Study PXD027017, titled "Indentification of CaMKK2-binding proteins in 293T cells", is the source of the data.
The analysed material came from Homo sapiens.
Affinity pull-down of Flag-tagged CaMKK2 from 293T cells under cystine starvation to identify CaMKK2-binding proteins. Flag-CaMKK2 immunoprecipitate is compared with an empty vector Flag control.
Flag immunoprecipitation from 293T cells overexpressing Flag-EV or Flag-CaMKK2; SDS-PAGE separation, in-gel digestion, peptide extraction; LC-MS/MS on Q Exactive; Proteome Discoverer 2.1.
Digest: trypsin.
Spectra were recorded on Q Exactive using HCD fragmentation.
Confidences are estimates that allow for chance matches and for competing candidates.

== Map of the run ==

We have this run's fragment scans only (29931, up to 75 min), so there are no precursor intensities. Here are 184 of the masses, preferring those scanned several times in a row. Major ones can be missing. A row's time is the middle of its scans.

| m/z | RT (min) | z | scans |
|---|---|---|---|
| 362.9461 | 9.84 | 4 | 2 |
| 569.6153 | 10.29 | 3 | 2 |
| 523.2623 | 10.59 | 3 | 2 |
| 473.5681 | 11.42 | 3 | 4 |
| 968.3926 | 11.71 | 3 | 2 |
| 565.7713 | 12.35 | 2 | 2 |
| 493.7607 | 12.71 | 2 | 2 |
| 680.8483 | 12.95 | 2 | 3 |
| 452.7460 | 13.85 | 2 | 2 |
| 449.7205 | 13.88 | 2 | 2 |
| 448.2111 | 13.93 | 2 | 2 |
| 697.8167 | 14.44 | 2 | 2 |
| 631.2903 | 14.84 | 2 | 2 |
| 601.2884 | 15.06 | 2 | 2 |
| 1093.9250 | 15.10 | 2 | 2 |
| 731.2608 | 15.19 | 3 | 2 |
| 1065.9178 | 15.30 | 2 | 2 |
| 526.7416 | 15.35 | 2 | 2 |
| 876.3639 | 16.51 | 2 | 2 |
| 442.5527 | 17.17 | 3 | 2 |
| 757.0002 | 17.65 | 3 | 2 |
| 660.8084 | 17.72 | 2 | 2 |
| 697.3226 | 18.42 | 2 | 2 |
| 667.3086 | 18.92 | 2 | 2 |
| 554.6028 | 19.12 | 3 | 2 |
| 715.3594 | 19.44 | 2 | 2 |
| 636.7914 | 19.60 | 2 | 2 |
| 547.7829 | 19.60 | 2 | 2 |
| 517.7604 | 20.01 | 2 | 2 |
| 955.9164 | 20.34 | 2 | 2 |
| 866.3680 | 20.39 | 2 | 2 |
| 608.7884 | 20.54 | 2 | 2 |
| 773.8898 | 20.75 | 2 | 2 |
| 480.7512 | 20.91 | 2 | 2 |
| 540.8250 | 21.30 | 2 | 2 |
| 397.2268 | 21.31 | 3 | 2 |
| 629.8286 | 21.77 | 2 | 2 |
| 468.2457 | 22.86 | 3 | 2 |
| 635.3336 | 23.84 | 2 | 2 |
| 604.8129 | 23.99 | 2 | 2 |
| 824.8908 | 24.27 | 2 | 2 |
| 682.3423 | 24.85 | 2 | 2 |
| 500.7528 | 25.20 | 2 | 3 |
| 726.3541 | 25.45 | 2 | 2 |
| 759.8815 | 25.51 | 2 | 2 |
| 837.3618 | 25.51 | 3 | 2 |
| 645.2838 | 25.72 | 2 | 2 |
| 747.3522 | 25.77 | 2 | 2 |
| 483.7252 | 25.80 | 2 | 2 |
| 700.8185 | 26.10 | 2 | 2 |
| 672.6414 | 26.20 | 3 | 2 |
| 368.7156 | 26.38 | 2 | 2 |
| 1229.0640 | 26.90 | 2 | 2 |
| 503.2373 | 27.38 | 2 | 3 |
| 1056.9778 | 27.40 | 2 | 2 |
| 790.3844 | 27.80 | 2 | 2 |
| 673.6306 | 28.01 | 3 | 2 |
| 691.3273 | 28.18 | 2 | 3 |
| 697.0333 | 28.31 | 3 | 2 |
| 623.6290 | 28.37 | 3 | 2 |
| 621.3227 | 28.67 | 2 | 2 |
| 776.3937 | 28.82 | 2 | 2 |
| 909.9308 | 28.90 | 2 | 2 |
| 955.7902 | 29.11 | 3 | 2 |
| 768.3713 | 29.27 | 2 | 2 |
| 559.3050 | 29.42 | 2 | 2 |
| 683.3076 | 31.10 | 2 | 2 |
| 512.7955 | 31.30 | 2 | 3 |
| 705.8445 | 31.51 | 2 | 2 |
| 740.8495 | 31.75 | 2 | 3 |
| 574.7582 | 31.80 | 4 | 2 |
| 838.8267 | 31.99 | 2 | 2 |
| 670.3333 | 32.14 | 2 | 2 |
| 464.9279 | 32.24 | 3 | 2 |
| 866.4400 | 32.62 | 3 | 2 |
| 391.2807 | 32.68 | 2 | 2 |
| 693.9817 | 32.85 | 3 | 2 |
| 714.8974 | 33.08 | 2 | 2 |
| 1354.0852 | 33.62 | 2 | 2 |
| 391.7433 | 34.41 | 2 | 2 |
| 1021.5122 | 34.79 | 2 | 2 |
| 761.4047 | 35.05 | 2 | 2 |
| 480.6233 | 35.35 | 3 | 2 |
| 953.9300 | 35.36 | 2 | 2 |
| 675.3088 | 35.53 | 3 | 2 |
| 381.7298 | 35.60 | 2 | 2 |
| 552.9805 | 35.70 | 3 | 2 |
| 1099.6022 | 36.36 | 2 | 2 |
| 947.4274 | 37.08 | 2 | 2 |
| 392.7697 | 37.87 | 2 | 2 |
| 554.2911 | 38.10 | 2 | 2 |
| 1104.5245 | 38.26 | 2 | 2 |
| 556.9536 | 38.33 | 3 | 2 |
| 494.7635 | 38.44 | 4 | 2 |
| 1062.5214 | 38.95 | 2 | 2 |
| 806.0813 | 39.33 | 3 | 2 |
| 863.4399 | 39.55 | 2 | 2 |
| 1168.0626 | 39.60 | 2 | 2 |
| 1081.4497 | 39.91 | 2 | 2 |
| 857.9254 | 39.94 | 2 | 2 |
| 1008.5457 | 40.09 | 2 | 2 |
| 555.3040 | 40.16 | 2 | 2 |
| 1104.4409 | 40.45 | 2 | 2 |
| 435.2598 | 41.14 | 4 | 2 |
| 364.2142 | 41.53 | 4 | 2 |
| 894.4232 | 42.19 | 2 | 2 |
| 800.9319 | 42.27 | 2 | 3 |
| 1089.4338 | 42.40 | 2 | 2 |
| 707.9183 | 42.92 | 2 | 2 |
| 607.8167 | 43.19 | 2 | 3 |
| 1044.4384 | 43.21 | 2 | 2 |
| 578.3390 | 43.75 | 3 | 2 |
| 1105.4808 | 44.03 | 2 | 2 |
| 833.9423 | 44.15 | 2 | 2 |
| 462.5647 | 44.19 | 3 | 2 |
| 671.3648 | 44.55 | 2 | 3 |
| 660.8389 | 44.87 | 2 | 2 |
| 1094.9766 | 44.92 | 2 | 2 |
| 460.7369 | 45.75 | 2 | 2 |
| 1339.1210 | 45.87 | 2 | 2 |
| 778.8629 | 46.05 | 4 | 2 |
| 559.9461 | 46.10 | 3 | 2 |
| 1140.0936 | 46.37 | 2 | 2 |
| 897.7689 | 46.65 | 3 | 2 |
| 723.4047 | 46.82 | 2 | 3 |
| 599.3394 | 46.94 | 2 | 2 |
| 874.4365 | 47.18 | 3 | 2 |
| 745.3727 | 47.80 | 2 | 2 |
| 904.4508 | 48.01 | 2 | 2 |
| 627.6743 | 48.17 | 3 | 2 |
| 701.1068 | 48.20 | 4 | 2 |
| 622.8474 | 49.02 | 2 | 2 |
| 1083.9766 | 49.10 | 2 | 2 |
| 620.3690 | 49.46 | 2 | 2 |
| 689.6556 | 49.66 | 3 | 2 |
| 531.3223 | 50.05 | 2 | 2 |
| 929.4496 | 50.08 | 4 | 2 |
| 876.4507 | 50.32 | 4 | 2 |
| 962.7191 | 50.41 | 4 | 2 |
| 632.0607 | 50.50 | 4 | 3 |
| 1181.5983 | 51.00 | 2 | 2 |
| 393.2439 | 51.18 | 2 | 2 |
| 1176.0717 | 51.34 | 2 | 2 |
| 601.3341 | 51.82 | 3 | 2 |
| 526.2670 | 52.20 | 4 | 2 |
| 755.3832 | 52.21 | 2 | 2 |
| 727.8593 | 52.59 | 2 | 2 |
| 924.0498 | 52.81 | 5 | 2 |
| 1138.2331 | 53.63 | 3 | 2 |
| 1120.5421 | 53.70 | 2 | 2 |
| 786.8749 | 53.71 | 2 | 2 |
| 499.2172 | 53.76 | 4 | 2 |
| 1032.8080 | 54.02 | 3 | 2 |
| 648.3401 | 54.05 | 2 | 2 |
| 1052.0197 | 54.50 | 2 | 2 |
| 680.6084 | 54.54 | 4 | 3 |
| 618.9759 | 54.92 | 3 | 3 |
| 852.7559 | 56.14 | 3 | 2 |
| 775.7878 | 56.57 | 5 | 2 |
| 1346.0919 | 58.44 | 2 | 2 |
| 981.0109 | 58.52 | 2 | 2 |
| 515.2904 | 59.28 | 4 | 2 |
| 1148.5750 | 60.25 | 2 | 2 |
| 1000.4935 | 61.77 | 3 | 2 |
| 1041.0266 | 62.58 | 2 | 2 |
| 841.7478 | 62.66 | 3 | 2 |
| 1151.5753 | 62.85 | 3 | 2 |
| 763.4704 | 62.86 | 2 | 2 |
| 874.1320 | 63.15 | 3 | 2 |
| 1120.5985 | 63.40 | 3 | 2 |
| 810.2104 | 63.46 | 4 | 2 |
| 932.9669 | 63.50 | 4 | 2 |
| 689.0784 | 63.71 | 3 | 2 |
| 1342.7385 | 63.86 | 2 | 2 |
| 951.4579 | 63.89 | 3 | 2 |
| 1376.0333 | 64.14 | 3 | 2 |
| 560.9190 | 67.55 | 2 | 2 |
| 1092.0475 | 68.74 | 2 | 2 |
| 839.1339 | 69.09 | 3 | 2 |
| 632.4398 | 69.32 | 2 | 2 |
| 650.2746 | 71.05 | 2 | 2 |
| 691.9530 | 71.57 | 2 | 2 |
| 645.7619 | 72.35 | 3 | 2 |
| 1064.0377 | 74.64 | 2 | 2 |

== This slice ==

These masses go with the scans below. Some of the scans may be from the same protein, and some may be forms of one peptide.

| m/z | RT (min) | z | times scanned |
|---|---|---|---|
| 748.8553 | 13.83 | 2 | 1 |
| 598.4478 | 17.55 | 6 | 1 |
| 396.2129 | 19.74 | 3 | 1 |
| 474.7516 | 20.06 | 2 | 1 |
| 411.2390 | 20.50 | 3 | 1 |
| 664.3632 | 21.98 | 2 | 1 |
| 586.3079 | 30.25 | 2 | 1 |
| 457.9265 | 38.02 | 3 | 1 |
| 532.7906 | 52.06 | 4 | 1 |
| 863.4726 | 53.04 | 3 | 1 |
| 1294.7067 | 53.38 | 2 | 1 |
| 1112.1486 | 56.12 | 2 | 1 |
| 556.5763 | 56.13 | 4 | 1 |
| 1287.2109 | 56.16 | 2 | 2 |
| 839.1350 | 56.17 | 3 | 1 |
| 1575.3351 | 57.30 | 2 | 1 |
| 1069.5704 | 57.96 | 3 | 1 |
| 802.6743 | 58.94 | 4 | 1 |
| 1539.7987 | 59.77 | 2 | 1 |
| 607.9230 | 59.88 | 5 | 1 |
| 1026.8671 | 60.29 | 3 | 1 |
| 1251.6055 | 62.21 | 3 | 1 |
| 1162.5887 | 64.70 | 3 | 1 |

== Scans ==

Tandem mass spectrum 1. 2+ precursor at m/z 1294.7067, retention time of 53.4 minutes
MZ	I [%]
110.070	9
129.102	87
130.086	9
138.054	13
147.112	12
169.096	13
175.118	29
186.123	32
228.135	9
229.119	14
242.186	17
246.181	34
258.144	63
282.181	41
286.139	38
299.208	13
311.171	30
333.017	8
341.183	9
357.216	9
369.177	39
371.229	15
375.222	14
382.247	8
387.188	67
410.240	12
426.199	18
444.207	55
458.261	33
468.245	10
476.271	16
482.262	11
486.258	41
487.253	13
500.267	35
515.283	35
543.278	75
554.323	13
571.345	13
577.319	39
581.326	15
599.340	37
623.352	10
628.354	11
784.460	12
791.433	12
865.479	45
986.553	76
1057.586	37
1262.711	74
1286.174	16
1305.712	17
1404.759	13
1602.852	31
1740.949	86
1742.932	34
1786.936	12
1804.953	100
Peak assignments:
147.11,y1 +K
246.18,y2 +V
375.22,y3 +E
476.27,y4 +T
577.32,y5 +T
986.55,y9
1057.59,y10 +A
1305.71,y12 +TF
1404.76,y13 +V
1804.95,y17
286.14,b2 +[Carbamidomethyl]-VE
387.19,b3 +T
444.21,b4 +G
543.28,b5 +V
784.46,b7 +LK
1602.85,b15
130.09,y1-NH3
357.22,y3-H2O
458.26,y4-H2O
1740.95,y17-CH4SO
1786.94,y17-H2O
369.18,b3-H2O
426.20,b4-H2O
129.10,a1
258.14,a2
515.28,a5
1262.71,precursor-CH4SO 2+
1286.17,precursor-NH3 2+
169.10,AP internal
229.12,EV internal
242.19,LK internal
311.17,PVN internal
371.23,TGVL internal
410.24,PVNV internal
Best candidate: [Carbamidomethyl]-VETGVLKPGM[Oxidation]VVTFAPVNVTTEVK
Probability correct: 70%
Other candidates: anything else (30%)
Source protein: Elongation factor 1-alpha 1 (EEF1A1, P68104) (or a close relative), if the peptide is right

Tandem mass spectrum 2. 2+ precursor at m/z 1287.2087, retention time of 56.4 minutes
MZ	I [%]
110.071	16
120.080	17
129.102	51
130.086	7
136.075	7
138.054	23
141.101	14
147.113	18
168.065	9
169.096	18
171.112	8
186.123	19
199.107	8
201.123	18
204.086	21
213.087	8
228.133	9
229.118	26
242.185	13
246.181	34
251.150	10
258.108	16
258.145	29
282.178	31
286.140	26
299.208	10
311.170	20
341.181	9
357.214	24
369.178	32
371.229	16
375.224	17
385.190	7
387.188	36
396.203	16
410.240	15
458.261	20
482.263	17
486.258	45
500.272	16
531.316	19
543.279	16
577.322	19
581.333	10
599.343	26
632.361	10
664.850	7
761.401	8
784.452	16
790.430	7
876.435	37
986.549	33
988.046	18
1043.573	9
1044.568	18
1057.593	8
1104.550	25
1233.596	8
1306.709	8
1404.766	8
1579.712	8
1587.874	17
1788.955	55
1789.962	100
Peak assignments:
147.11,y1 +K
246.18,y2 +V
375.22,y3 +E
577.32,y5 +TT
790.43,y7 +NV
986.55,y9 +PV
1057.59,y10 +A
1404.77,y13 +VTF
1788.96,y17
988.05,y18 2+ +K[Carboxymethyl]
1044.57,y19 2+ +L
229.12,b2 +VE
387.19,b4 +TG
486.26,b5 +V
599.34,b6 +L
1587.87,b15
129.10,y1-H2O
130.09,y1-NH3
357.21,y3-H2O
458.26,y4-H2O
369.18,b4-H2O
581.33,b6-H2O
201.12,a2
141.10,AP-CO internal
169.10,AP internal
258.15,TGV internal
311.17,PVN internal
341.18,K[Carboxymethyl]PG internal
371.23,TGVL internal
385.19,PGMV internal
410.24,PVNV internal
120.08,F immonium
1789.96,y17 isotope
Best candidate: VETGVLK[Carboxymethyl]PGMVVTFAPVNVTTEVK
Probability correct: 75%
Other candidates: anything else (25%)
Source protein: Elongation factor 1-alpha 1 (EEF1A1, P68104) (or a close relative), if the peptide is right

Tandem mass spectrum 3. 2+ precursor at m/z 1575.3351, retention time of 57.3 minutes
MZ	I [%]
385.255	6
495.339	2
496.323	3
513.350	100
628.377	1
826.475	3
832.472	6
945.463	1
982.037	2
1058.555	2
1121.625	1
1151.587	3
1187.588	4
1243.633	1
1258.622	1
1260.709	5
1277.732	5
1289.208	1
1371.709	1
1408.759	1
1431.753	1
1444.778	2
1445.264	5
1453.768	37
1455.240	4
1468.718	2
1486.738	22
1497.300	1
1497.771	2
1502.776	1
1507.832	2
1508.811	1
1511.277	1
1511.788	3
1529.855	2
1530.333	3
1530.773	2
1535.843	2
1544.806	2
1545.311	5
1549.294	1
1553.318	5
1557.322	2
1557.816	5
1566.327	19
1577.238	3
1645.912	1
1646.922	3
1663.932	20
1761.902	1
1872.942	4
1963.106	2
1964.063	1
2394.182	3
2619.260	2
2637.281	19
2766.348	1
Peak assignments:
385.26,y3 +PLR
513.35,y4 +K
628.38,y5 +D
826.48,y7 +PT
1277.73,y11
1663.93,y14 +C[Carbamidomethyl]IL
832.47,y14 2+
1963.11,y17 +ALD
982.04,y17 2+
1260.71,y22 2+
1289.21,y23 2+ +G
1453.77,y27 2+
1511.28,y28 2+ +D
945.46,b10
1058.56,b11 +L
1187.59,b12 +E
1258.62,b13 +A
1371.71,b14 +L
1486.74,b15 +D
1872.94,b18 +C[Carbamidomethyl]IL
2637.28,b25
1431.75,b27 2+ +KP
495.34,y4-H2O
496.32,y4-NH3
1645.91,y14-H2O
1646.92,y14-NH3
1761.90,y15-NH3
1444.78,y27-H2O 2+
1445.26,y27-NH3 2+
1502.78,y28-NH3 2+
1468.72,b15-H2O
2619.26,b25-H2O
1566.33,precursor-H2O 2+
1511.79,y28 2+ isotope
Best candidate: KDGNASGTTLLEALDC[Carbamidomethyl]ILPPTRPTDKPLR
Probability correct: 99%
Other candidates: none found
Source protein: Elongation factor 1-alpha 1 (EEF1A1, P68104) (or a close relative)

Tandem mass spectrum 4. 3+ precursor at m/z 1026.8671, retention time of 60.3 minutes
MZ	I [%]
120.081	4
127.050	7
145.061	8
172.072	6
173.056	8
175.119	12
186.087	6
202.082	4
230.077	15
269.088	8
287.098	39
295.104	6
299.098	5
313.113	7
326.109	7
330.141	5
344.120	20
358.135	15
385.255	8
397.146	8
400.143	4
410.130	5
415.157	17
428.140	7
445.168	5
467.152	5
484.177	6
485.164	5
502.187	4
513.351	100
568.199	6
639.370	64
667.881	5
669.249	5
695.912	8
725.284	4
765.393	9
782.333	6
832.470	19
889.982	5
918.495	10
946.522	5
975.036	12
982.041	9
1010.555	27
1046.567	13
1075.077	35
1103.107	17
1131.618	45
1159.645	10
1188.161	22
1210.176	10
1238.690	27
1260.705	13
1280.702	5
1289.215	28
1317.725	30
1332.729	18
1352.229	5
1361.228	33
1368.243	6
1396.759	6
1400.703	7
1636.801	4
Compared with scan 3, this peptide measures about 71.08 Da lighter. Shared peaks include that scan's y3, y4 and y14 2+.
Peak assignments:
175.12,y1 +R
385.26,y3 +PL
513.35,y4 +K
639.37,y11 2+
695.91,y12 2+ +L
832.47,y14 2+ +C[Carbamidomethyl]I
918.50,y15 2+ +D[Carbamidomethyl]
975.04,y16 2+ +L
1010.56,y17 2+ +A
1075.08,y18 2+ +E
1131.62,y19 2+ +L
1188.16,y20 2+ +L
1238.69,y21 2+ +T
1289.22,y22 2+ +T
1317.73,y23 2+ +G
1361.23,y24 2+ +S
1396.76,y25 2+ +A
173.06,b2 +DG
287.10,b3 +N
358.14,b4 +A
445.17,b5 +S
502.19,b6 +G
1260.71,y11-NH3
1280.70,y22-NH3 2+
1352.23,y24-H2O 2+
269.09,b3-H2O
428.14,b5-NH3
484.18,b6-H2O
485.16,b6-NH3
145.06,a2
330.14,a4
172.07,GN internal
186.09,NA internal
Best candidate: DGNASGTTLLEALD[Carbamidomethyl]C[Carbamidomethyl]ILPPTRPTDKPLR
Probability correct: 55%
Other candidates: DGNASGTTLLE[Carbamidomethyl]ALDC[Carbamidomethyl]ILPPTRPTDKPLR (15%); anything else (30%)
The doubt is over which residue is modified.
Source protein: Elongation factor 1-alpha 1 (EEF1A1, P68104) (or a close relative), if the peptide is right

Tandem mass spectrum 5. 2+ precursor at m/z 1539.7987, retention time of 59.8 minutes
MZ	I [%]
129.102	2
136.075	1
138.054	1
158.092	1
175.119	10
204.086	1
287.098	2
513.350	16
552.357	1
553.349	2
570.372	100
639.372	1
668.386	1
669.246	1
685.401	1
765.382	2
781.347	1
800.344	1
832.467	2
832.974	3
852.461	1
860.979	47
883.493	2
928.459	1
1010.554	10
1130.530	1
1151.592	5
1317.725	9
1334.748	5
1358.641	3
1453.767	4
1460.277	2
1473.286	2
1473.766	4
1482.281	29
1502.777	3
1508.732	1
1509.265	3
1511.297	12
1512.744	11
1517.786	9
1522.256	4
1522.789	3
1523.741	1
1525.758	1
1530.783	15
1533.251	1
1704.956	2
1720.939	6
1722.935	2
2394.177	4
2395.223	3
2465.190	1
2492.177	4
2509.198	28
Peak assignments:
175.12,y1 +R
570.37,y4 +K[Carbamidomethyl]PL
685.40,y5 +D
883.49,y7 +PT
1334.75,y11
1720.94,y14 +C[Carbamidomethyl]IL
860.98,y14 2+
1010.55,y17 2+ +ALD
1317.73,y23 2+
1453.77,y26 2+ +NAS
1482.28,y27 2+ +G
287.10,b3 +DGN
1130.53,b12
1358.64,b14 +LD
2394.18,b23
2509.20,b24 +D
158.09,y1-NH3
552.36,y4-H2O
553.35,y4-NH3
852.46,y14-NH3 2+
1473.29,y27-H2O 2+
1473.77,y27-NH3 2+
800.34,b9-NH3
2492.18,b24-NH3
1530.78,precursor-H2O 2+
Best candidate: DGNASGTTLLEALDC[Carbamidomethyl]ILPPTRPTDK[Carbamidomethyl]PLR
Probability correct: 35%
Other candidates: anything else (65%)
Source protein: Elongation factor 1-alpha 1 (EEF1A1, P68104) (or a close relative), if the peptide is right

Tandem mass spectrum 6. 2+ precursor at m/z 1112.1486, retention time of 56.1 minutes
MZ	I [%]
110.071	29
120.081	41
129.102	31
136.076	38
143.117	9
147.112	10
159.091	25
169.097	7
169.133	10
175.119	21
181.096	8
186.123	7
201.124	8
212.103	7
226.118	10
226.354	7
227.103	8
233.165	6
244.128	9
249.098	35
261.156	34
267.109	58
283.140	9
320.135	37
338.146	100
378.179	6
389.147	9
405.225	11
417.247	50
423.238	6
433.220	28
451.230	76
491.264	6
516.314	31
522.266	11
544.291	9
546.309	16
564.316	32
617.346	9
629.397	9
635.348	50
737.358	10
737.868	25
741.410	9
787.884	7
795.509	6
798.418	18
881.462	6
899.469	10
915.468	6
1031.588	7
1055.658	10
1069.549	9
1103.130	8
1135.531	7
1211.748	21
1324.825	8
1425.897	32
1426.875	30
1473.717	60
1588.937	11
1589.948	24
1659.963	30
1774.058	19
Peak assignments:
147.11,y1 +K
261.16,y2 +N
417.25,y4 +GV
516.31,y5 +V
629.40,y6 +I
1055.66,y9 +K[Carbamidomethyl]QL
1211.75,y11 +GV
1324.83,y12 +L
1425.90,y13 +T
1588.94,y14 +Y
1659.96,y15 +A
267.11,b2 +EH
338.15,b3 +A
451.23,b4 +L
564.32,b5 +L
635.35,b6 +A
798.42,b7 +Y
899.47,b8 +T
1069.55,b10 +LG
741.41,b13 2+ +VK[Carbamidomethyl]Q
129.10,y1-H2O
244.13,y2-NH3
249.10,b2-H2O
320.14,b3-H2O
433.22,b4-H2O
546.31,b5-H2O
617.35,b6-H2O
881.46,b8-H2O
423.24,a4
1103.13,precursor-H2O 2+
110.07,H immonium
136.08,Y immonium
Best candidate: EHALLAYTLGVK[Carbamidomethyl]QLIVGVNK
Probability correct: 75%
Other candidates: anything else (25%)
Source protein: Elongation factor 1-alpha 1 (EEF1A1, P68104) (or a close relative), if the peptide is right

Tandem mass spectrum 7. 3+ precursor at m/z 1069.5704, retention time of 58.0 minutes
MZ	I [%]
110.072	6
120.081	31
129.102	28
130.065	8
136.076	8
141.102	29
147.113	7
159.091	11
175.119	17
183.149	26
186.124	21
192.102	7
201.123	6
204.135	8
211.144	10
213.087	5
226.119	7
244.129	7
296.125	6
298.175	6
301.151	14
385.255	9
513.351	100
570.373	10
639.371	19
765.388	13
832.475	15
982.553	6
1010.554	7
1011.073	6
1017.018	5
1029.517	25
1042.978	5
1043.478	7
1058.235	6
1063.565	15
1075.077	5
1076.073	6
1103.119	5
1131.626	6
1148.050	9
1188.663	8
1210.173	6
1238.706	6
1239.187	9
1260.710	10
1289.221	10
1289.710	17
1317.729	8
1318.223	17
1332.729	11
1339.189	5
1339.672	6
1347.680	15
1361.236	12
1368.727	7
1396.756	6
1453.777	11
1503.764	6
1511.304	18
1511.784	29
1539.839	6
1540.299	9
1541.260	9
Compared with scan 3, this peptide measures about 57.03 Da heavier. The peaks in common include scan 3's y3, y4 and y14 2+. Shifted by that mass, divided by the ion's charge: scan 3's y17 2+ to 1010.55, y22 2+ to 1289.22, y23 2+ to 1317.73.
Peak assignments:
175.12,y1 +R
385.26,y3 +PL
513.35,y4 +K
639.37,y11 2+
832.48,y14 2+ +C[Carbamidomethyl]IL
1010.55,y17 2+ +ALD[Carbamidomethyl]
1075.08,y18 2+ +E
1131.63,y19 2+ +L
1289.22,y22 2+ +TTL
1317.73,y23 2+ +G
1361.24,y24 2+ +S
1396.76,y25 2+ +A
1453.78,y26 2+ +N
244.13,b2 +KD
301.15,b3 +G
1347.68,b25 2+
1260.71,y11-NH3
226.12,b2-H2O
1063.57,precursor-H2O 3+
1318.22,y23 2+ isotope
Best candidate: KDGNASGTTLLEALD[Carbamidomethyl]C[Carbamidomethyl]ILPPTRPTDKPLR
Probability correct: 65%
Other candidates: anything else (35%)
Source protein: Elongation factor 1-alpha 1 (EEF1A1, P68104) (or a close relative), if the peptide is right

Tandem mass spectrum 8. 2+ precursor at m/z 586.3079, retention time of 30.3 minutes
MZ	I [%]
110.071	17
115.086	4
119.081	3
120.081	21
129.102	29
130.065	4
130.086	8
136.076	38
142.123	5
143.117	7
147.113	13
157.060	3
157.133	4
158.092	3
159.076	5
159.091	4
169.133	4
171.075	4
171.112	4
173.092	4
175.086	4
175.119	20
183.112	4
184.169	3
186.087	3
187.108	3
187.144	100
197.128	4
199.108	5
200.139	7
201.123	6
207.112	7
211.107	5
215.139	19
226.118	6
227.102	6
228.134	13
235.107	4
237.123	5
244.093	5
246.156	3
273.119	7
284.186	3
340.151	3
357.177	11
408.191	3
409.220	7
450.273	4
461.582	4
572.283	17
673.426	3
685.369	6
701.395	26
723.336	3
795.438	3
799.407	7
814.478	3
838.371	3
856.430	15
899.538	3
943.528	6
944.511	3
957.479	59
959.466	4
Peak assignments:
175.12,y1 +R
246.16,y2 +A
409.22,y3 +Y
572.28,y4 +Y
685.37,y5 +I
799.41,y6 +N
856.43,y7 +G
957.48,y8 +T
215.14,b2 +TI
158.09,y1-NH3
197.13,b2-H2O
187.14,a2
159.08,TG internal
200.14,NI-CO internal
207.11,YA-CO internal
228.13,NI internal
235.11,YA internal
273.12,TGN internal
136.08,Y immonium
Best candidate: TITGNIYYAR
Probability correct: 99%
Other candidates: none found
Source protein: Protein FAM83D (FAM83D, Q9H4H8)

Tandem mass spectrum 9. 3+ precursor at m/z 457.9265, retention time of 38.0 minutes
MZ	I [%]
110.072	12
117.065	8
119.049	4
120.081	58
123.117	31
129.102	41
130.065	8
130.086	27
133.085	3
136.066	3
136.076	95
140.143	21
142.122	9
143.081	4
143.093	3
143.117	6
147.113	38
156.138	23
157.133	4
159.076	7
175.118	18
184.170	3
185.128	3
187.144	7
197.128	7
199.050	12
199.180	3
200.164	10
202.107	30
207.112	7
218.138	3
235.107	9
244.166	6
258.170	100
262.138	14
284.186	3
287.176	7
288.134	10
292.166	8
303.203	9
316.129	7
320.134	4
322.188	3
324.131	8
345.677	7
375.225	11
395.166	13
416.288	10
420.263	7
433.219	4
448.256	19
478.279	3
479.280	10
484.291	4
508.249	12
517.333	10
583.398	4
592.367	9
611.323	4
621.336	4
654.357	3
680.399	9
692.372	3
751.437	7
Peak assignments:
147.11,y1 +K
303.20,y3 +GV
416.29,y4 +L
517.33,y5 +T
680.40,y6 +Y
751.44,y7 +A
324.13,b2 +[Carbamidomethyl]-EH
395.17,b3 +A
508.25,b4 +L
621.34,b5 +L
692.37,b6 +A
129.10,y1-H2O
130.09,y1-NH3
159.08,a1
322.19,HAL internal
110.07,H immonium
136.08,Y immonium
Best candidate: [Carbamidomethyl]-EHALLAYTLGVK
Probability correct: 55%
Other candidates: EH[Carbamidomethyl]ALLAYTLGVK (15%); anything else (30%)
The doubt is over which residue is modified.
Source protein: Elongation factor 1-alpha 1 (EEF1A1, P68104) (or a close relative), if the peptide is right

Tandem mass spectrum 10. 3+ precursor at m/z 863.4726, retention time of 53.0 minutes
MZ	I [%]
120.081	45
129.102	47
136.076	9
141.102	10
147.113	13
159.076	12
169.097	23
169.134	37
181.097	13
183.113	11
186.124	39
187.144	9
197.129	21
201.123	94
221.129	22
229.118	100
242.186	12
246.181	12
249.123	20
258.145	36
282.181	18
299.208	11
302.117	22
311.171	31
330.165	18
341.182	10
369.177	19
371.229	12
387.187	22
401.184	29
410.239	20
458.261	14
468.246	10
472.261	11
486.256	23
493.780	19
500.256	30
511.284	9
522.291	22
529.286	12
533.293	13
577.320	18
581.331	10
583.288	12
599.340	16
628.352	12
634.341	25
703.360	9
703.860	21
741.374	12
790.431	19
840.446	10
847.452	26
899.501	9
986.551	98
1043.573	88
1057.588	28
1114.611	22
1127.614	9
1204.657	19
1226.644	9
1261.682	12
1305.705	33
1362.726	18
Peak assignments:
147.11,y1 +K
246.18,y2 +V
533.29,y4 +TE[Carbamidomethyl]
634.34,y5 +T
847.45,y7 +NV
1043.57,y9 +PV
522.29,y9 2+
1114.61,y10 +A
1261.68,y11 +F
1362.73,y12 +T
229.12,b2 +VE
330.17,b3 +T
387.19,b4 +G
486.26,b5 +V
599.34,b6 +L
1127.61,b11
129.10,y1-H2O
258.15,y4-H2O 2+
369.18,b4-H2O
468.25,b5-H2O
581.33,b6-H2O
201.12,a2
458.26,a5
141.10,AP-CO internal
159.08,TG internal
169.10,AP internal
169.13,PV-CO internal
197.13,PV internal
221.13,TF-CO internal
242.19,LK internal
249.12,TF internal
302.12,PGM[Oxidation] internal
311.17,PVN internal
371.23,TGVL internal
401.18,PGM[Oxidation]V internal
410.24,PVNV internal
500.26,PGM[Oxidation]VV internal
511.28,PVNVT internal
120.08,F immonium
Best candidate: VETGVLKPGM[Oxidation]VVTFAPVNVTTE[Carbamidomethyl]VK
Probability correct: 70%
Other candidates: anything else (30%)
Source protein: Elongation factor 1-alpha 1 (EEF1A1, P68104) (or a close relative), if the peptide is right

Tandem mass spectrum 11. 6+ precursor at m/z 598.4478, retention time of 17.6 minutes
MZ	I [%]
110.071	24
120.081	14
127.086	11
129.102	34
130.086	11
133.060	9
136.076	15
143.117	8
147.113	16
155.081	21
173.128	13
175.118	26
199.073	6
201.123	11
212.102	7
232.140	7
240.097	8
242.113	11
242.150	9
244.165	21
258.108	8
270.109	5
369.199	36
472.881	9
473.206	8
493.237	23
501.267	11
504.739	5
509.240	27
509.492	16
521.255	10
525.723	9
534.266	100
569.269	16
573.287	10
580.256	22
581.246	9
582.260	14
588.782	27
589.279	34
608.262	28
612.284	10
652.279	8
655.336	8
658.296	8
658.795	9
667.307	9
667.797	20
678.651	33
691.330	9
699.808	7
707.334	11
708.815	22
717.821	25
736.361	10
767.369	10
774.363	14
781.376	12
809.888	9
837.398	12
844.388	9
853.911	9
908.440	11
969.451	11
Peak assignments:
175.12,y1 +R
232.14,y2 +G
493.24,y5 +SSS
608.26,y6 +D
707.33,y7 +V
844.39,y8 +H
612.28,y11 2+ +NHQ
781.38,y14 2+ +PLQ
521.26,y14 3+
809.89,y15 2+ +G
678.65,y20 3+
201.12,b2 +LS
582.26,b12 2+
569.27,b18 3+
667.31,b14-H2O 2+
667.80,b14-NH3 2+
717.82,b15-H2O 2+
173.13,a2
242.11,PGS internal
110.07,H immonium
Best candidate: LSGSGTHSHGNQSTTVPGSSSGPLQNHQHVDSSSGR selected as M+1
Probability correct: 90%
Other candidates: none found
Source protein: AMMECR1-like protein (AMMECR1L, Q6DCA0)

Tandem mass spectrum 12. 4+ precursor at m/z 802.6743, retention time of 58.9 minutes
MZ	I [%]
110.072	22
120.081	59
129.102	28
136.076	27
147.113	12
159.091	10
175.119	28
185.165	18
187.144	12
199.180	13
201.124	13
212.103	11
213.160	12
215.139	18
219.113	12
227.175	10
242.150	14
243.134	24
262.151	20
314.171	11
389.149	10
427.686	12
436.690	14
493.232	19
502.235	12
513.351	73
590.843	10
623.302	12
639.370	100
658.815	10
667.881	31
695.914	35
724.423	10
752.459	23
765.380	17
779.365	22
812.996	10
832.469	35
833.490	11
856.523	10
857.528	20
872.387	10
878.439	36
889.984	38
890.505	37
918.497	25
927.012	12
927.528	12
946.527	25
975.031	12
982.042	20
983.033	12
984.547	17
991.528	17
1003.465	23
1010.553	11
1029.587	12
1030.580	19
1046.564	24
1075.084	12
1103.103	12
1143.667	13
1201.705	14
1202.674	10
Peak assignments: nothing assigned
Best candidate: none found

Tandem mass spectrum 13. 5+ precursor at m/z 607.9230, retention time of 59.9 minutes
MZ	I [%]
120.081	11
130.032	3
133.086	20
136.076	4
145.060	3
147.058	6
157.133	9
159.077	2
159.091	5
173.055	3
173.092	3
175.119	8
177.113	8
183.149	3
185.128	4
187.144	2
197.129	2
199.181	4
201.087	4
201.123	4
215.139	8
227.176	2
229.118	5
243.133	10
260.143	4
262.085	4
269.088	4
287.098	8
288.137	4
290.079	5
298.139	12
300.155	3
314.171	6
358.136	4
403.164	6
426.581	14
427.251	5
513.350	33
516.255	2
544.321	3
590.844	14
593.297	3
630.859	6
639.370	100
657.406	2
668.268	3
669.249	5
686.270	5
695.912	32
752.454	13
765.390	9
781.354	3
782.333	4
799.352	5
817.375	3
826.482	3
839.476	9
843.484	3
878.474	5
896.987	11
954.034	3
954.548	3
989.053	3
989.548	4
Peak assignments:
175.12,y1 +R
513.35,y4 +KPL
826.48,y7 +PTD
590.84,y10 2+ +PTR
639.37,y11 2+ +P
426.58,y11 3+
695.91,y12 2+ +L
752.45,y13 2+ +I
839.48,y14 2+ +C[Propionamide]
896.99,y15 2+ +D
989.05,y17 2+ +AL
173.06,b2 +DG
287.10,b3 +N
358.14,b4 +A
817.38,b9
630.86,y11-NH3 2+
269.09,b3-H2O
686.27,b8-H2O
799.35,b9-H2O
145.06,a2
157.13,AL-CO internal
159.08,AS internal
173.09,EA-CO internal
185.13,AL internal
187.14,TL-CO internal
197.13,TL-H2O internal
199.18,LL-CO internal
201.09,EA internal
201.12,LD-CO internal
215.14,TL internal
227.18,LL internal
229.12,LD internal
243.13,LE internal
260.14,C[Propionamide]I-CO internal
262.09,DC[Propionamide]-CO internal
288.14,C[Propionamide]I internal
290.08,DC[Propionamide] internal
300.16,ALD internal
314.17,LEA internal
403.16,LDC[Propionamide] internal
427.25,LLEA internal
989.55,y17 2+ isotope
Best candidate: DGNASGTTLLEALDC[Propionamide]ILPPTRPTDKPLR
Probability correct: 90%
Other candidates: none found
Source protein: Elongation factor 1-alpha 1 (EEF1A1, P68104) (or a close relative)

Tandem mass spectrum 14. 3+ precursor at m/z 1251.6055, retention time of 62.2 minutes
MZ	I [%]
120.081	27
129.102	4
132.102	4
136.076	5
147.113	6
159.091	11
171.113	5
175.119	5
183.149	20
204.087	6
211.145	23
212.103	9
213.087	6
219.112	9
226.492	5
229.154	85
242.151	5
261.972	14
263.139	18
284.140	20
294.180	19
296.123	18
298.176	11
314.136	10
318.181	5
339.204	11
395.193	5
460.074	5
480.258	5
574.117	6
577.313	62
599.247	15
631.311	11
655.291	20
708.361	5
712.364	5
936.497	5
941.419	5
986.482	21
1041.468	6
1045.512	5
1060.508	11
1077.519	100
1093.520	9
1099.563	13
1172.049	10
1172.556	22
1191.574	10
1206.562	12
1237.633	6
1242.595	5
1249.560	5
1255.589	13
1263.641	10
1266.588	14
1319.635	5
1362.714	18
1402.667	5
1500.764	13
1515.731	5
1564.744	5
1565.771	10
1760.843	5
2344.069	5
Peak assignments:
147.11,y1 +K
294.18,y2 +F
480.26,y3 +W
577.31,y4 +P
708.36,y5 +M
1077.52,y9
1206.56,y10 +E
1319.64,y11 +L
1564.74,y13 +NM
1045.51,b9
1263.64,b11 +AF
1362.71,b12 +V
129.10,y1-H2O
1060.51,y9-NH3
1099.56,b10-NH3
296.12,EPS-H2O internal
298.18,PIS internal
314.14,EPS internal
318.18,VAF internal
120.08,F immonium
136.08,Y immonium
159.09,W immonium
Best candidate: KIGYNPD[Carbamidomethyl]TVAFVPISGWNGDNMLEPSANMPWFK
Probability correct: 15%
Other candidates: [Carbamidomethyl]-KIGYNPDTVAFVPISGWNGDNMLEPSANMPWFK (10%); K[Carbamidomethyl]IGYNPDTVAFVPISGWNGDNMLEPSANMPWFK (10%); anything else (65%)
The doubt is over which residue is modified.
Source protein: Elongation factor 1-alpha 1 (EEF1A1, P68104) (or a close relative), if the peptide is right

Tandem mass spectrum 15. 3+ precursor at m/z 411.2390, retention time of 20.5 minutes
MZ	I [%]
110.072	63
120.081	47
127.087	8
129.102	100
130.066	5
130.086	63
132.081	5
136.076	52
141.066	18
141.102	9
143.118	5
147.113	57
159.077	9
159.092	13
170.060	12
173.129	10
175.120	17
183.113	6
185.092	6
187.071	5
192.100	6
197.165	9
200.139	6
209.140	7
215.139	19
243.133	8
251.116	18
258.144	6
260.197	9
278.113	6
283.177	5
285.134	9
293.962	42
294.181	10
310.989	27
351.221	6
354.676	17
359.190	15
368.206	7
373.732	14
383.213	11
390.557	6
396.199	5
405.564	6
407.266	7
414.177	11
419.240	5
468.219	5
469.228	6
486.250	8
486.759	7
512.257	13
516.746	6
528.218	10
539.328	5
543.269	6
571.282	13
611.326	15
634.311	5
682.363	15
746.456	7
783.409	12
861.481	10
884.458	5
Peak assignments:
147.11,y1 +K
260.20,y2 +L
407.27,y3 +F
746.46,y6 +GPK[Carbamidomethyl]
373.73,y6 2+
861.48,y7 +D
486.25,b4
486.76,b8 2+
129.10,y1-H2O
130.09,y1-NH3
469.23,b4-NH3
405.56,precursor-NH3 3+
120.08,F immonium
Best candidate: KLEDGPK[Carbamidomethyl]FLK
Probability correct: 70%
Other candidates: anything else (30%)
Source protein: Elongation factor 1-alpha 1 (EEF1A1, P68104) (or a close relative), if the peptide is right

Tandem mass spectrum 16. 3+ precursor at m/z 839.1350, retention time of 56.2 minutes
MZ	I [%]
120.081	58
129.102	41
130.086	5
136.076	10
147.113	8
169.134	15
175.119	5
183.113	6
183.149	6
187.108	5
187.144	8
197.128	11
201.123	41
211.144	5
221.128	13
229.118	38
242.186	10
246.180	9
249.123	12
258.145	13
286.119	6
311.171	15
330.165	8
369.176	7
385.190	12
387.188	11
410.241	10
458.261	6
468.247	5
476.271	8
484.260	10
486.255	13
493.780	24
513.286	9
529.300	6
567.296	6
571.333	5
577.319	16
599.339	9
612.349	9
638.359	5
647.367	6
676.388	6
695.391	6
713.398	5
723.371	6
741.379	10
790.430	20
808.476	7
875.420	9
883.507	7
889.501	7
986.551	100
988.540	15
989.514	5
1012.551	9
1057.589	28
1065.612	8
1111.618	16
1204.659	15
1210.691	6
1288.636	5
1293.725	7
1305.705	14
Peak assignments:
147.11,y1 +K
246.18,y2 +V
476.27,y4 +TE
577.32,y5 +T
676.39,y6 +V
790.43,y7 +N
889.50,y8 +V
986.55,y9 +P
493.78,y9 2+
1057.59,y10 +A
529.30,y10 2+
1204.66,y11 +F
1305.71,y12 +T
229.12,b2 +VE
330.17,b3 +T
387.19,b4 +G
486.26,b5 +V
599.34,b6 +L
1012.55,b10
1111.62,b11 +V
1210.69,b12 +V
129.10,y1-H2O
130.09,y1-NH3
458.26,y4-H2O
369.18,b4-H2O
468.25,b5-H2O
1293.73,b13-H2O
647.37,b13-H2O 2+
201.12,a2
169.13,PV-CO internal
197.13,PV internal
221.13,TF-CO internal
242.19,LK internal
249.12,TF internal
258.15,TGV internal
311.17,PVN internal
385.19,PGMV internal
410.24,PVNV internal
484.26,PGMVV internal
120.08,F immonium
Best candidate: VETGVLKPGMVVTFAPVNVTTEVK
Probability correct: 99%
Other candidates: none found
Source protein: Elongation factor 1-alpha 1 (EEF1A1, P68104) (or a close relative)

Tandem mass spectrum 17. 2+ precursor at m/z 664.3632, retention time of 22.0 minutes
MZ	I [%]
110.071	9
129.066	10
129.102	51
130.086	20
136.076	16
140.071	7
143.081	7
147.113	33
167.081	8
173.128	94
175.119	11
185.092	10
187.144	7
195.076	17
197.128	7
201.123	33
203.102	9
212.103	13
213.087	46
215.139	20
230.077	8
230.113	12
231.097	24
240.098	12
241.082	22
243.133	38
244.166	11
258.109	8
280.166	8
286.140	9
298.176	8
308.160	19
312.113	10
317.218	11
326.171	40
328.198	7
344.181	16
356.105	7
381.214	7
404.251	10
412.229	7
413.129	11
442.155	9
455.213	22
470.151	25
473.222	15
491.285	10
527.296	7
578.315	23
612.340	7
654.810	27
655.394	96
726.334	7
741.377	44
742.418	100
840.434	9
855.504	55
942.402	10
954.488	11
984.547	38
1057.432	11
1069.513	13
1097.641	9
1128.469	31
Peak assignments:
147.11,y1 +K
244.17,y2 +P
655.39,y6
328.20,y6 2+
742.42,y7 +S
855.50,y8 +L
984.55,y9 +E
231.10,b2 +ET
344.18,b3 +I
473.22,b4 +E
129.10,y1-H2O
130.09,y1-NH3
213.09,b2-H2O
326.17,b3-H2O
455.21,b4-H2O
203.10,a2
167.08,SP-H2O internal
173.13,LS-CO internal
185.09,SP internal
187.14,TI-CO internal
197.13,TI-H2O internal
201.12,LS internal
215.14,TI internal
243.13,IE internal
280.17,LSP-H2O internal
286.14,SPT internal
298.18,LSP internal
412.23,PTGR internal
Best candidate: ETIELSPTGRPK
Probability correct: 99%
Other candidates: none found
Source protein: Lymphoid-specific helicase (HELLS, Q9NRZ9)
Another precursor seems to contribute: QEDGGVYSSSGLK (2+), giving b2 258.11, y3 317.22, y4 404.25, y5 491.29, y6 578.32, y7 741.38, y10 954.49, y11 1069.51

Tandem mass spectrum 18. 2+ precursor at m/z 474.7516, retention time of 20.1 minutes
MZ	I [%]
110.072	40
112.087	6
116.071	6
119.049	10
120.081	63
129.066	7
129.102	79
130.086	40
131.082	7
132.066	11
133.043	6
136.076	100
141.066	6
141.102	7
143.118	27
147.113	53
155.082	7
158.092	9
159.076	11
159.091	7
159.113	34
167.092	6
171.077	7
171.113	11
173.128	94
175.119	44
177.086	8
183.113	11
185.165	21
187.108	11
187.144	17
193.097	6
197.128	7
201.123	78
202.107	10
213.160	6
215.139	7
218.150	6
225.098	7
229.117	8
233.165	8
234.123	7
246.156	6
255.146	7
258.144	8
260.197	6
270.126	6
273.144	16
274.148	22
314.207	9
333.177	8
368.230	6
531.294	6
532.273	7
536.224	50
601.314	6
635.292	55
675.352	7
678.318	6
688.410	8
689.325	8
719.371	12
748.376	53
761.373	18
Peak assignments:
175.12,y1 +R
536.22,y4 +C[Carbamidomethyl]NS
635.29,y5 +V
748.38,y6 +L
201.12,b2 +SL
314.21,b3 +L
158.09,y1-NH3
183.11,b2-H2O
173.13,a2
112.09,R-NH3 immonium
133.04,C(cam) immonium
Best candidate: SLLVC[Carbamidomethyl]NSR
Probability correct: 98%
Other candidates: none found
Source protein: Rhotekin (RTKN, Q9BST9)

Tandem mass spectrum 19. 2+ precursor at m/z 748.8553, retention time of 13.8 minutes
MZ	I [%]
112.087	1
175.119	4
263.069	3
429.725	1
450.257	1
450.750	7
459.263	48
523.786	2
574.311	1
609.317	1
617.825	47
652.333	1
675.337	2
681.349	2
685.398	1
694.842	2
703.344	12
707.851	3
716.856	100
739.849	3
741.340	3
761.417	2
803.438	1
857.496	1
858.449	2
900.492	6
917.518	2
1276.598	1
Peak assignments:
175.12,y1 +R
917.52,y7
459.26,y7 2+
523.79,y8 2+ +E
574.31,y9 2+ +T
617.83,y10 2+ +S
675.34,y11 2+ +D
263.07,b2 +M[Oxidation]D
803.44,y6-NH3
900.49,y7-NH3
450.26,y7-H2O 2+
450.75,y7-NH3 2+
609.32,y10-NH3 2+
716.86,precursor-CH4SO 2+
739.85,precursor-H2O 2+
112.09,R-NH3 immonium
Best candidate: M[Oxidation]DSTEPPYSQK[Trimethyl]R
Probability correct: 85%
Other candidates: anything else (15%)
Source protein: Elongation factor 1-alpha 1 (EEF1A1, P68104) (or a close relative)

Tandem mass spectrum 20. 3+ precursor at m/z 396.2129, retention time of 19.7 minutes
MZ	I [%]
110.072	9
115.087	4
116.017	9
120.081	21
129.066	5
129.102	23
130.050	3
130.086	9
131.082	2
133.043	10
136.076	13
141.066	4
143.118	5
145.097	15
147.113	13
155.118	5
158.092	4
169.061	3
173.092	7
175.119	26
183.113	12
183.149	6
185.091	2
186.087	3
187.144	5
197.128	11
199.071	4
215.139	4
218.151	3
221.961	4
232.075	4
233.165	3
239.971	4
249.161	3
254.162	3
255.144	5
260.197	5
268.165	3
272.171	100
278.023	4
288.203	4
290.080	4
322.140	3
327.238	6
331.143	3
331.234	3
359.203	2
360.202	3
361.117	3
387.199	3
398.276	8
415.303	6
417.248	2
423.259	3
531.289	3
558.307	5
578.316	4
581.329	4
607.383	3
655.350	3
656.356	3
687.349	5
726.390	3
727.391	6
Peak assignments:
175.12,y1 +R
272.17,y2 +P
387.20,y3 +D
327.24,b3 +KVV
398.28,b4 +A
558.31,b5 +C[Carbamidomethyl]
687.35,b6 +E
158.09,y1-NH3
254.16,y2-H2O
255.14,y2-NH3
155.12,b3-H2O 2+
331.14,VAC[Carbamidomethyl] internal
361.12,AC[Carbamidomethyl]E internal
133.04,C(cam) immonium
Best candidate: KVVAC[Carbamidomethyl]ELDPR
Probability correct: 99%
Other candidates: none found
Source protein: Dimethyladenosine transferase (DIMT1, Q9UNQ2)

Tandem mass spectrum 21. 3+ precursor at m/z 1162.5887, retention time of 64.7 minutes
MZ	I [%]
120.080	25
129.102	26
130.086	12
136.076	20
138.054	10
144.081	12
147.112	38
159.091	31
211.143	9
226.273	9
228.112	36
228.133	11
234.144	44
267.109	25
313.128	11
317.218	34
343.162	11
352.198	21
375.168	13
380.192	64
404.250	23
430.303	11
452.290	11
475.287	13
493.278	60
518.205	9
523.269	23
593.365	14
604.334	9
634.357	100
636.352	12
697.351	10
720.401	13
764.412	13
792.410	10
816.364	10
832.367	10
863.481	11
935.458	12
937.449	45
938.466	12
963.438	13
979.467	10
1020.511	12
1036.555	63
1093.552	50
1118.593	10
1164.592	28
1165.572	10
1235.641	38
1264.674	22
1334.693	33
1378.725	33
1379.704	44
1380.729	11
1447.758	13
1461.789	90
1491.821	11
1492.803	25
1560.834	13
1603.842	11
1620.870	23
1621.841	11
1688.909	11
Peak assignments:
147.11,y1 +K
234.14,y2 +S
404.25,y4 +GI
475.29,y5 +A
604.33,y6 +E
937.45,y9 +GEF
1164.59,y12 +AGV
1235.64,y13 +A
1334.69,y14 +V
1447.76,y15 +I
1560.83,y16 +L
935.46,b7
1093.55,b9 +TG
963.44,b17 2+
129.10,y1-H2O
130.09,y1-NH3
228.13,AGV internal
343.16,GVGE internal
375.17,NM[Oxidation]I internal
120.08,F immonium
Best candidate: D[Carbamidomethyl]FIKNM[Oxidation]ITGTSQADC[Carbamidomethyl]AVLIVAAGVGEFEAGISK
Probability correct: 15%
Other candidates: DFIK[Carbamidomethyl]NM[Oxidation]ITGTSQADC[Carbamidomethyl]AVLIVAAGVGEFEAGISK (15%); [Carbamidomethyl]-DFIKNM[Oxidation]ITGTSQADC[Carbamidomethyl]AVLIVAAGVGEFEAGISK (5%); anything else (65%)
The doubt is over which residue is modified.
Source protein: Elongation factor 1-alpha 1 (EEF1A1, P68104) (or a close relative), if the peptide is right

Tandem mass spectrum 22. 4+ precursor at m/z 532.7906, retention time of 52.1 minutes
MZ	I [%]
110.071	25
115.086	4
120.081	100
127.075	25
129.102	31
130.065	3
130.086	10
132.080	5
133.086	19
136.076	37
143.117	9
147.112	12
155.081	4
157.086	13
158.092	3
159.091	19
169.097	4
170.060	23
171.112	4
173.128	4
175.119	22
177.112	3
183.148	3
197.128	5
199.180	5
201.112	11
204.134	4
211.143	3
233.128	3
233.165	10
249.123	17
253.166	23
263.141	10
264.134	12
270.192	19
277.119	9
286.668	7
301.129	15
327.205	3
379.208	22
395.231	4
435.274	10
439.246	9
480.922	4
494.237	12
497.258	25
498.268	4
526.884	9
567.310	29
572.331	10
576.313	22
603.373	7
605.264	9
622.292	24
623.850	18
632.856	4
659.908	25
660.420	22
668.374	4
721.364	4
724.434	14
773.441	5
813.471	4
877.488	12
Peak assignments:
175.12,y1 +R
379.21,y3 +GF
494.24,y4 +D
622.29,y5 +Q
721.36,y6 +V
301.13,b2 +YH
576.31,b10 2+
632.86,b11 2+ +L
668.37,b12 2+ +A
158.09,y1-NH3
605.26,y5-NH3
567.31,b10-H2O 2+
623.85,b11-H2O 2+
143.12,AV-CO internal
171.11,AV internal
435.27,HLLA internal
110.07,H immonium
120.08,F immonium
136.08,Y immonium
Best candidate: YHLLAHTTLTLAAVQDGFR selected as M+1
Probability correct: 99%
Other candidates: none found
Source protein: Rhotekin (RTKN, Q9BST9)

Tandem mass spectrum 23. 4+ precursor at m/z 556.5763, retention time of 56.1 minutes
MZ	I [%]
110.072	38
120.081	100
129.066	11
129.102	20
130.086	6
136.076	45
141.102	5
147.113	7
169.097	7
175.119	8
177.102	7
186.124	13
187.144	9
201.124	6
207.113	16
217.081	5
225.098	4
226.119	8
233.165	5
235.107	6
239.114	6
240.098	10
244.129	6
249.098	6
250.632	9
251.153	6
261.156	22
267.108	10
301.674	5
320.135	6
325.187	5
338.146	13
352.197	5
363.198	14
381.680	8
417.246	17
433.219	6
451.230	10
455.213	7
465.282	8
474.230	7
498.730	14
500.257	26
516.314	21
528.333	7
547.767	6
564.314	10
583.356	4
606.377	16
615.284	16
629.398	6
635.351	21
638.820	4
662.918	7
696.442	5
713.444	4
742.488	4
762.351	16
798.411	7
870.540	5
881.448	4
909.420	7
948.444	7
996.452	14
Peak assignments:
147.11,y1 +K
261.16,y2 +N
417.25,y4 +GV
516.31,y5 +V
629.40,y6 +I
742.49,y7 +L
870.54,y8 +Q
528.33,y9 2+ +K[Carbamidomethyl]
606.38,y11 2+ +GV
662.92,y12 2+ +L
713.44,y13 2+ +T
267.11,b2 +EH
338.15,b3 +A
451.23,b4 +L
226.12,b4 2+
564.31,b5 +L
635.35,b6 +A
798.41,b7 +Y
129.10,y1-H2O
130.09,y1-NH3
244.13,y2-NH3
249.10,b2-H2O
320.14,b3-H2O
433.22,b4-H2O
881.45,b8-H2O
239.11,a2
207.11,AY-CO internal
235.11,AY internal
110.07,H immonium
136.08,Y immonium
Best candidate: EHALLAYTLGVK[Carbamidomethyl]QLIVGVNK
Probability correct: 90%
Other candidates: none found
Source protein: Elongation factor 1-alpha 1 (EEF1A1, P68104) (or a close relative)

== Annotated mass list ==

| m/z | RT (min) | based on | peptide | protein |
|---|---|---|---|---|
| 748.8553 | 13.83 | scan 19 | M[Oxidation]DSTEPPYSQK[Trimethyl]R | EEF1A1 (or a close relative) |
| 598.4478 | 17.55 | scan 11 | LSGSGTHSHGNQSTTVPGSSSGPLQNHQHVDSSSGR selected as M+1 | AMMECR1L |
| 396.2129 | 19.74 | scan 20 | KVVAC[Carbamidomethyl]ELDPR | DIMT1 |
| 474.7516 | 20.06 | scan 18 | SLLVC[Carbamidomethyl]NSR | RTKN |
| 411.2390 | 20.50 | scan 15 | KLEDGPK[Carbamidomethyl]FLK (uncertain) | EEF1A1 (or a close relative), if the peptide is right |
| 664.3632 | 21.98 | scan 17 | ETIELSPTGRPK | HELLS |
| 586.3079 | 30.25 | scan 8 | TITGNIYYAR | FAM83D |
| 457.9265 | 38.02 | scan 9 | [Carbamidomethyl]-EHALLAYTLGVK (uncertain) | EEF1A1 (or a close relative), if the peptide is right |
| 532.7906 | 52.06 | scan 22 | YHLLAHTTLTLAAVQDGFR selected as M+1 | RTKN |
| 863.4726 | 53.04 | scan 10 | VETGVLKPGM[Oxidation]VVTFAPVNVTTE[Carbamidomethyl]VK (uncertain) | EEF1A1 (or a close relative), if the peptide is right |
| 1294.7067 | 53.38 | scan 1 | [Carbamidomethyl]-VETGVLKPGM[Oxidation]VVTFAPVNVTTEVK (uncertain) | EEF1A1 (or a close relative), if the peptide is right |
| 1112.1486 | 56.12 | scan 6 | EHALLAYTLGVK[Carbamidomethyl]QLIVGVNK (uncertain) | EEF1A1 (or a close relative), if the peptide is right |
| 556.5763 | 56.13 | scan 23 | EHALLAYTLGVK[Carbamidomethyl]QLIVGVNK | EEF1A1 (or a close relative) |
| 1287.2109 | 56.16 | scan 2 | VETGVLK[Carboxymethyl]PGMVVTFAPVNVTTEVK (uncertain) | EEF1A1 (or a close relative), if the peptide is right |
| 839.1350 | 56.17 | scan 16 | VETGVLKPGMVVTFAPVNVTTEVK | EEF1A1 (or a close relative) |
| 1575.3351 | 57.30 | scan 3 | KDGNASGTTLLEALDC[Carbamidomethyl]ILPPTRPTDKPLR | EEF1A1 (or a close relative) |
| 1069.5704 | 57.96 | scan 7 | KDGNASGTTLLEALD[Carbamidomethyl]C[Carbamidomethyl]ILPPTRPTDKPLR (uncertain) | EEF1A1 (or a close relative), if the peptide is right |
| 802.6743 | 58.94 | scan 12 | unlabelled | - |
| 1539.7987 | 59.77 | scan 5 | DGNASGTTLLEALDC[Carbamidomethyl]ILPPTRPTDK[Carbamidomethyl]PLR (only a guess) | EEF1A1 (or a close relative), if the peptide is right |
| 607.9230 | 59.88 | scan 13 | DGNASGTTLLEALDC[Propionamide]ILPPTRPTDKPLR | EEF1A1 (or a close relative) |
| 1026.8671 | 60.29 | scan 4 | DGNASGTTLLEALD[Carbamidomethyl]C[Carbamidomethyl]ILPPTRPTDKPLR (uncertain) | EEF1A1 (or a close relative), if the peptide is right |
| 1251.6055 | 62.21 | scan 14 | KIGYNPD[Carbamidomethyl]TVAFVPISGWNGDNMLEPSANMPWFK (only a guess) | EEF1A1 (or a close relative), if the peptide is right |
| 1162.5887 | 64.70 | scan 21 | D[Carbamidomethyl]FIKNM[Oxidation]ITGTSQADC[Carbamidomethyl]AVLIVAAGVGEFEAGISK (only a guess) | EEF1A1 (or a close relative), if the peptide is right |

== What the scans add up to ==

- Scans 3, 13, 16, 19 and 23: 5 peptides of Elongation factor 1-alpha 1 (EEF1A1, P68104). These scans cover residues 135-166, 219-247 and 267-290 of its 462 residues. Each could also come from a close relative. Scans 1, 2, 4, 5, 6, 7, 9, 10, 14, 15 and 21 may belong here too.
- Scans 18 and 22: 2 peptides of Rhotekin (RTKN, Q9BST9). These scans cover residues 74-81 and 256-274 of its 563 residues.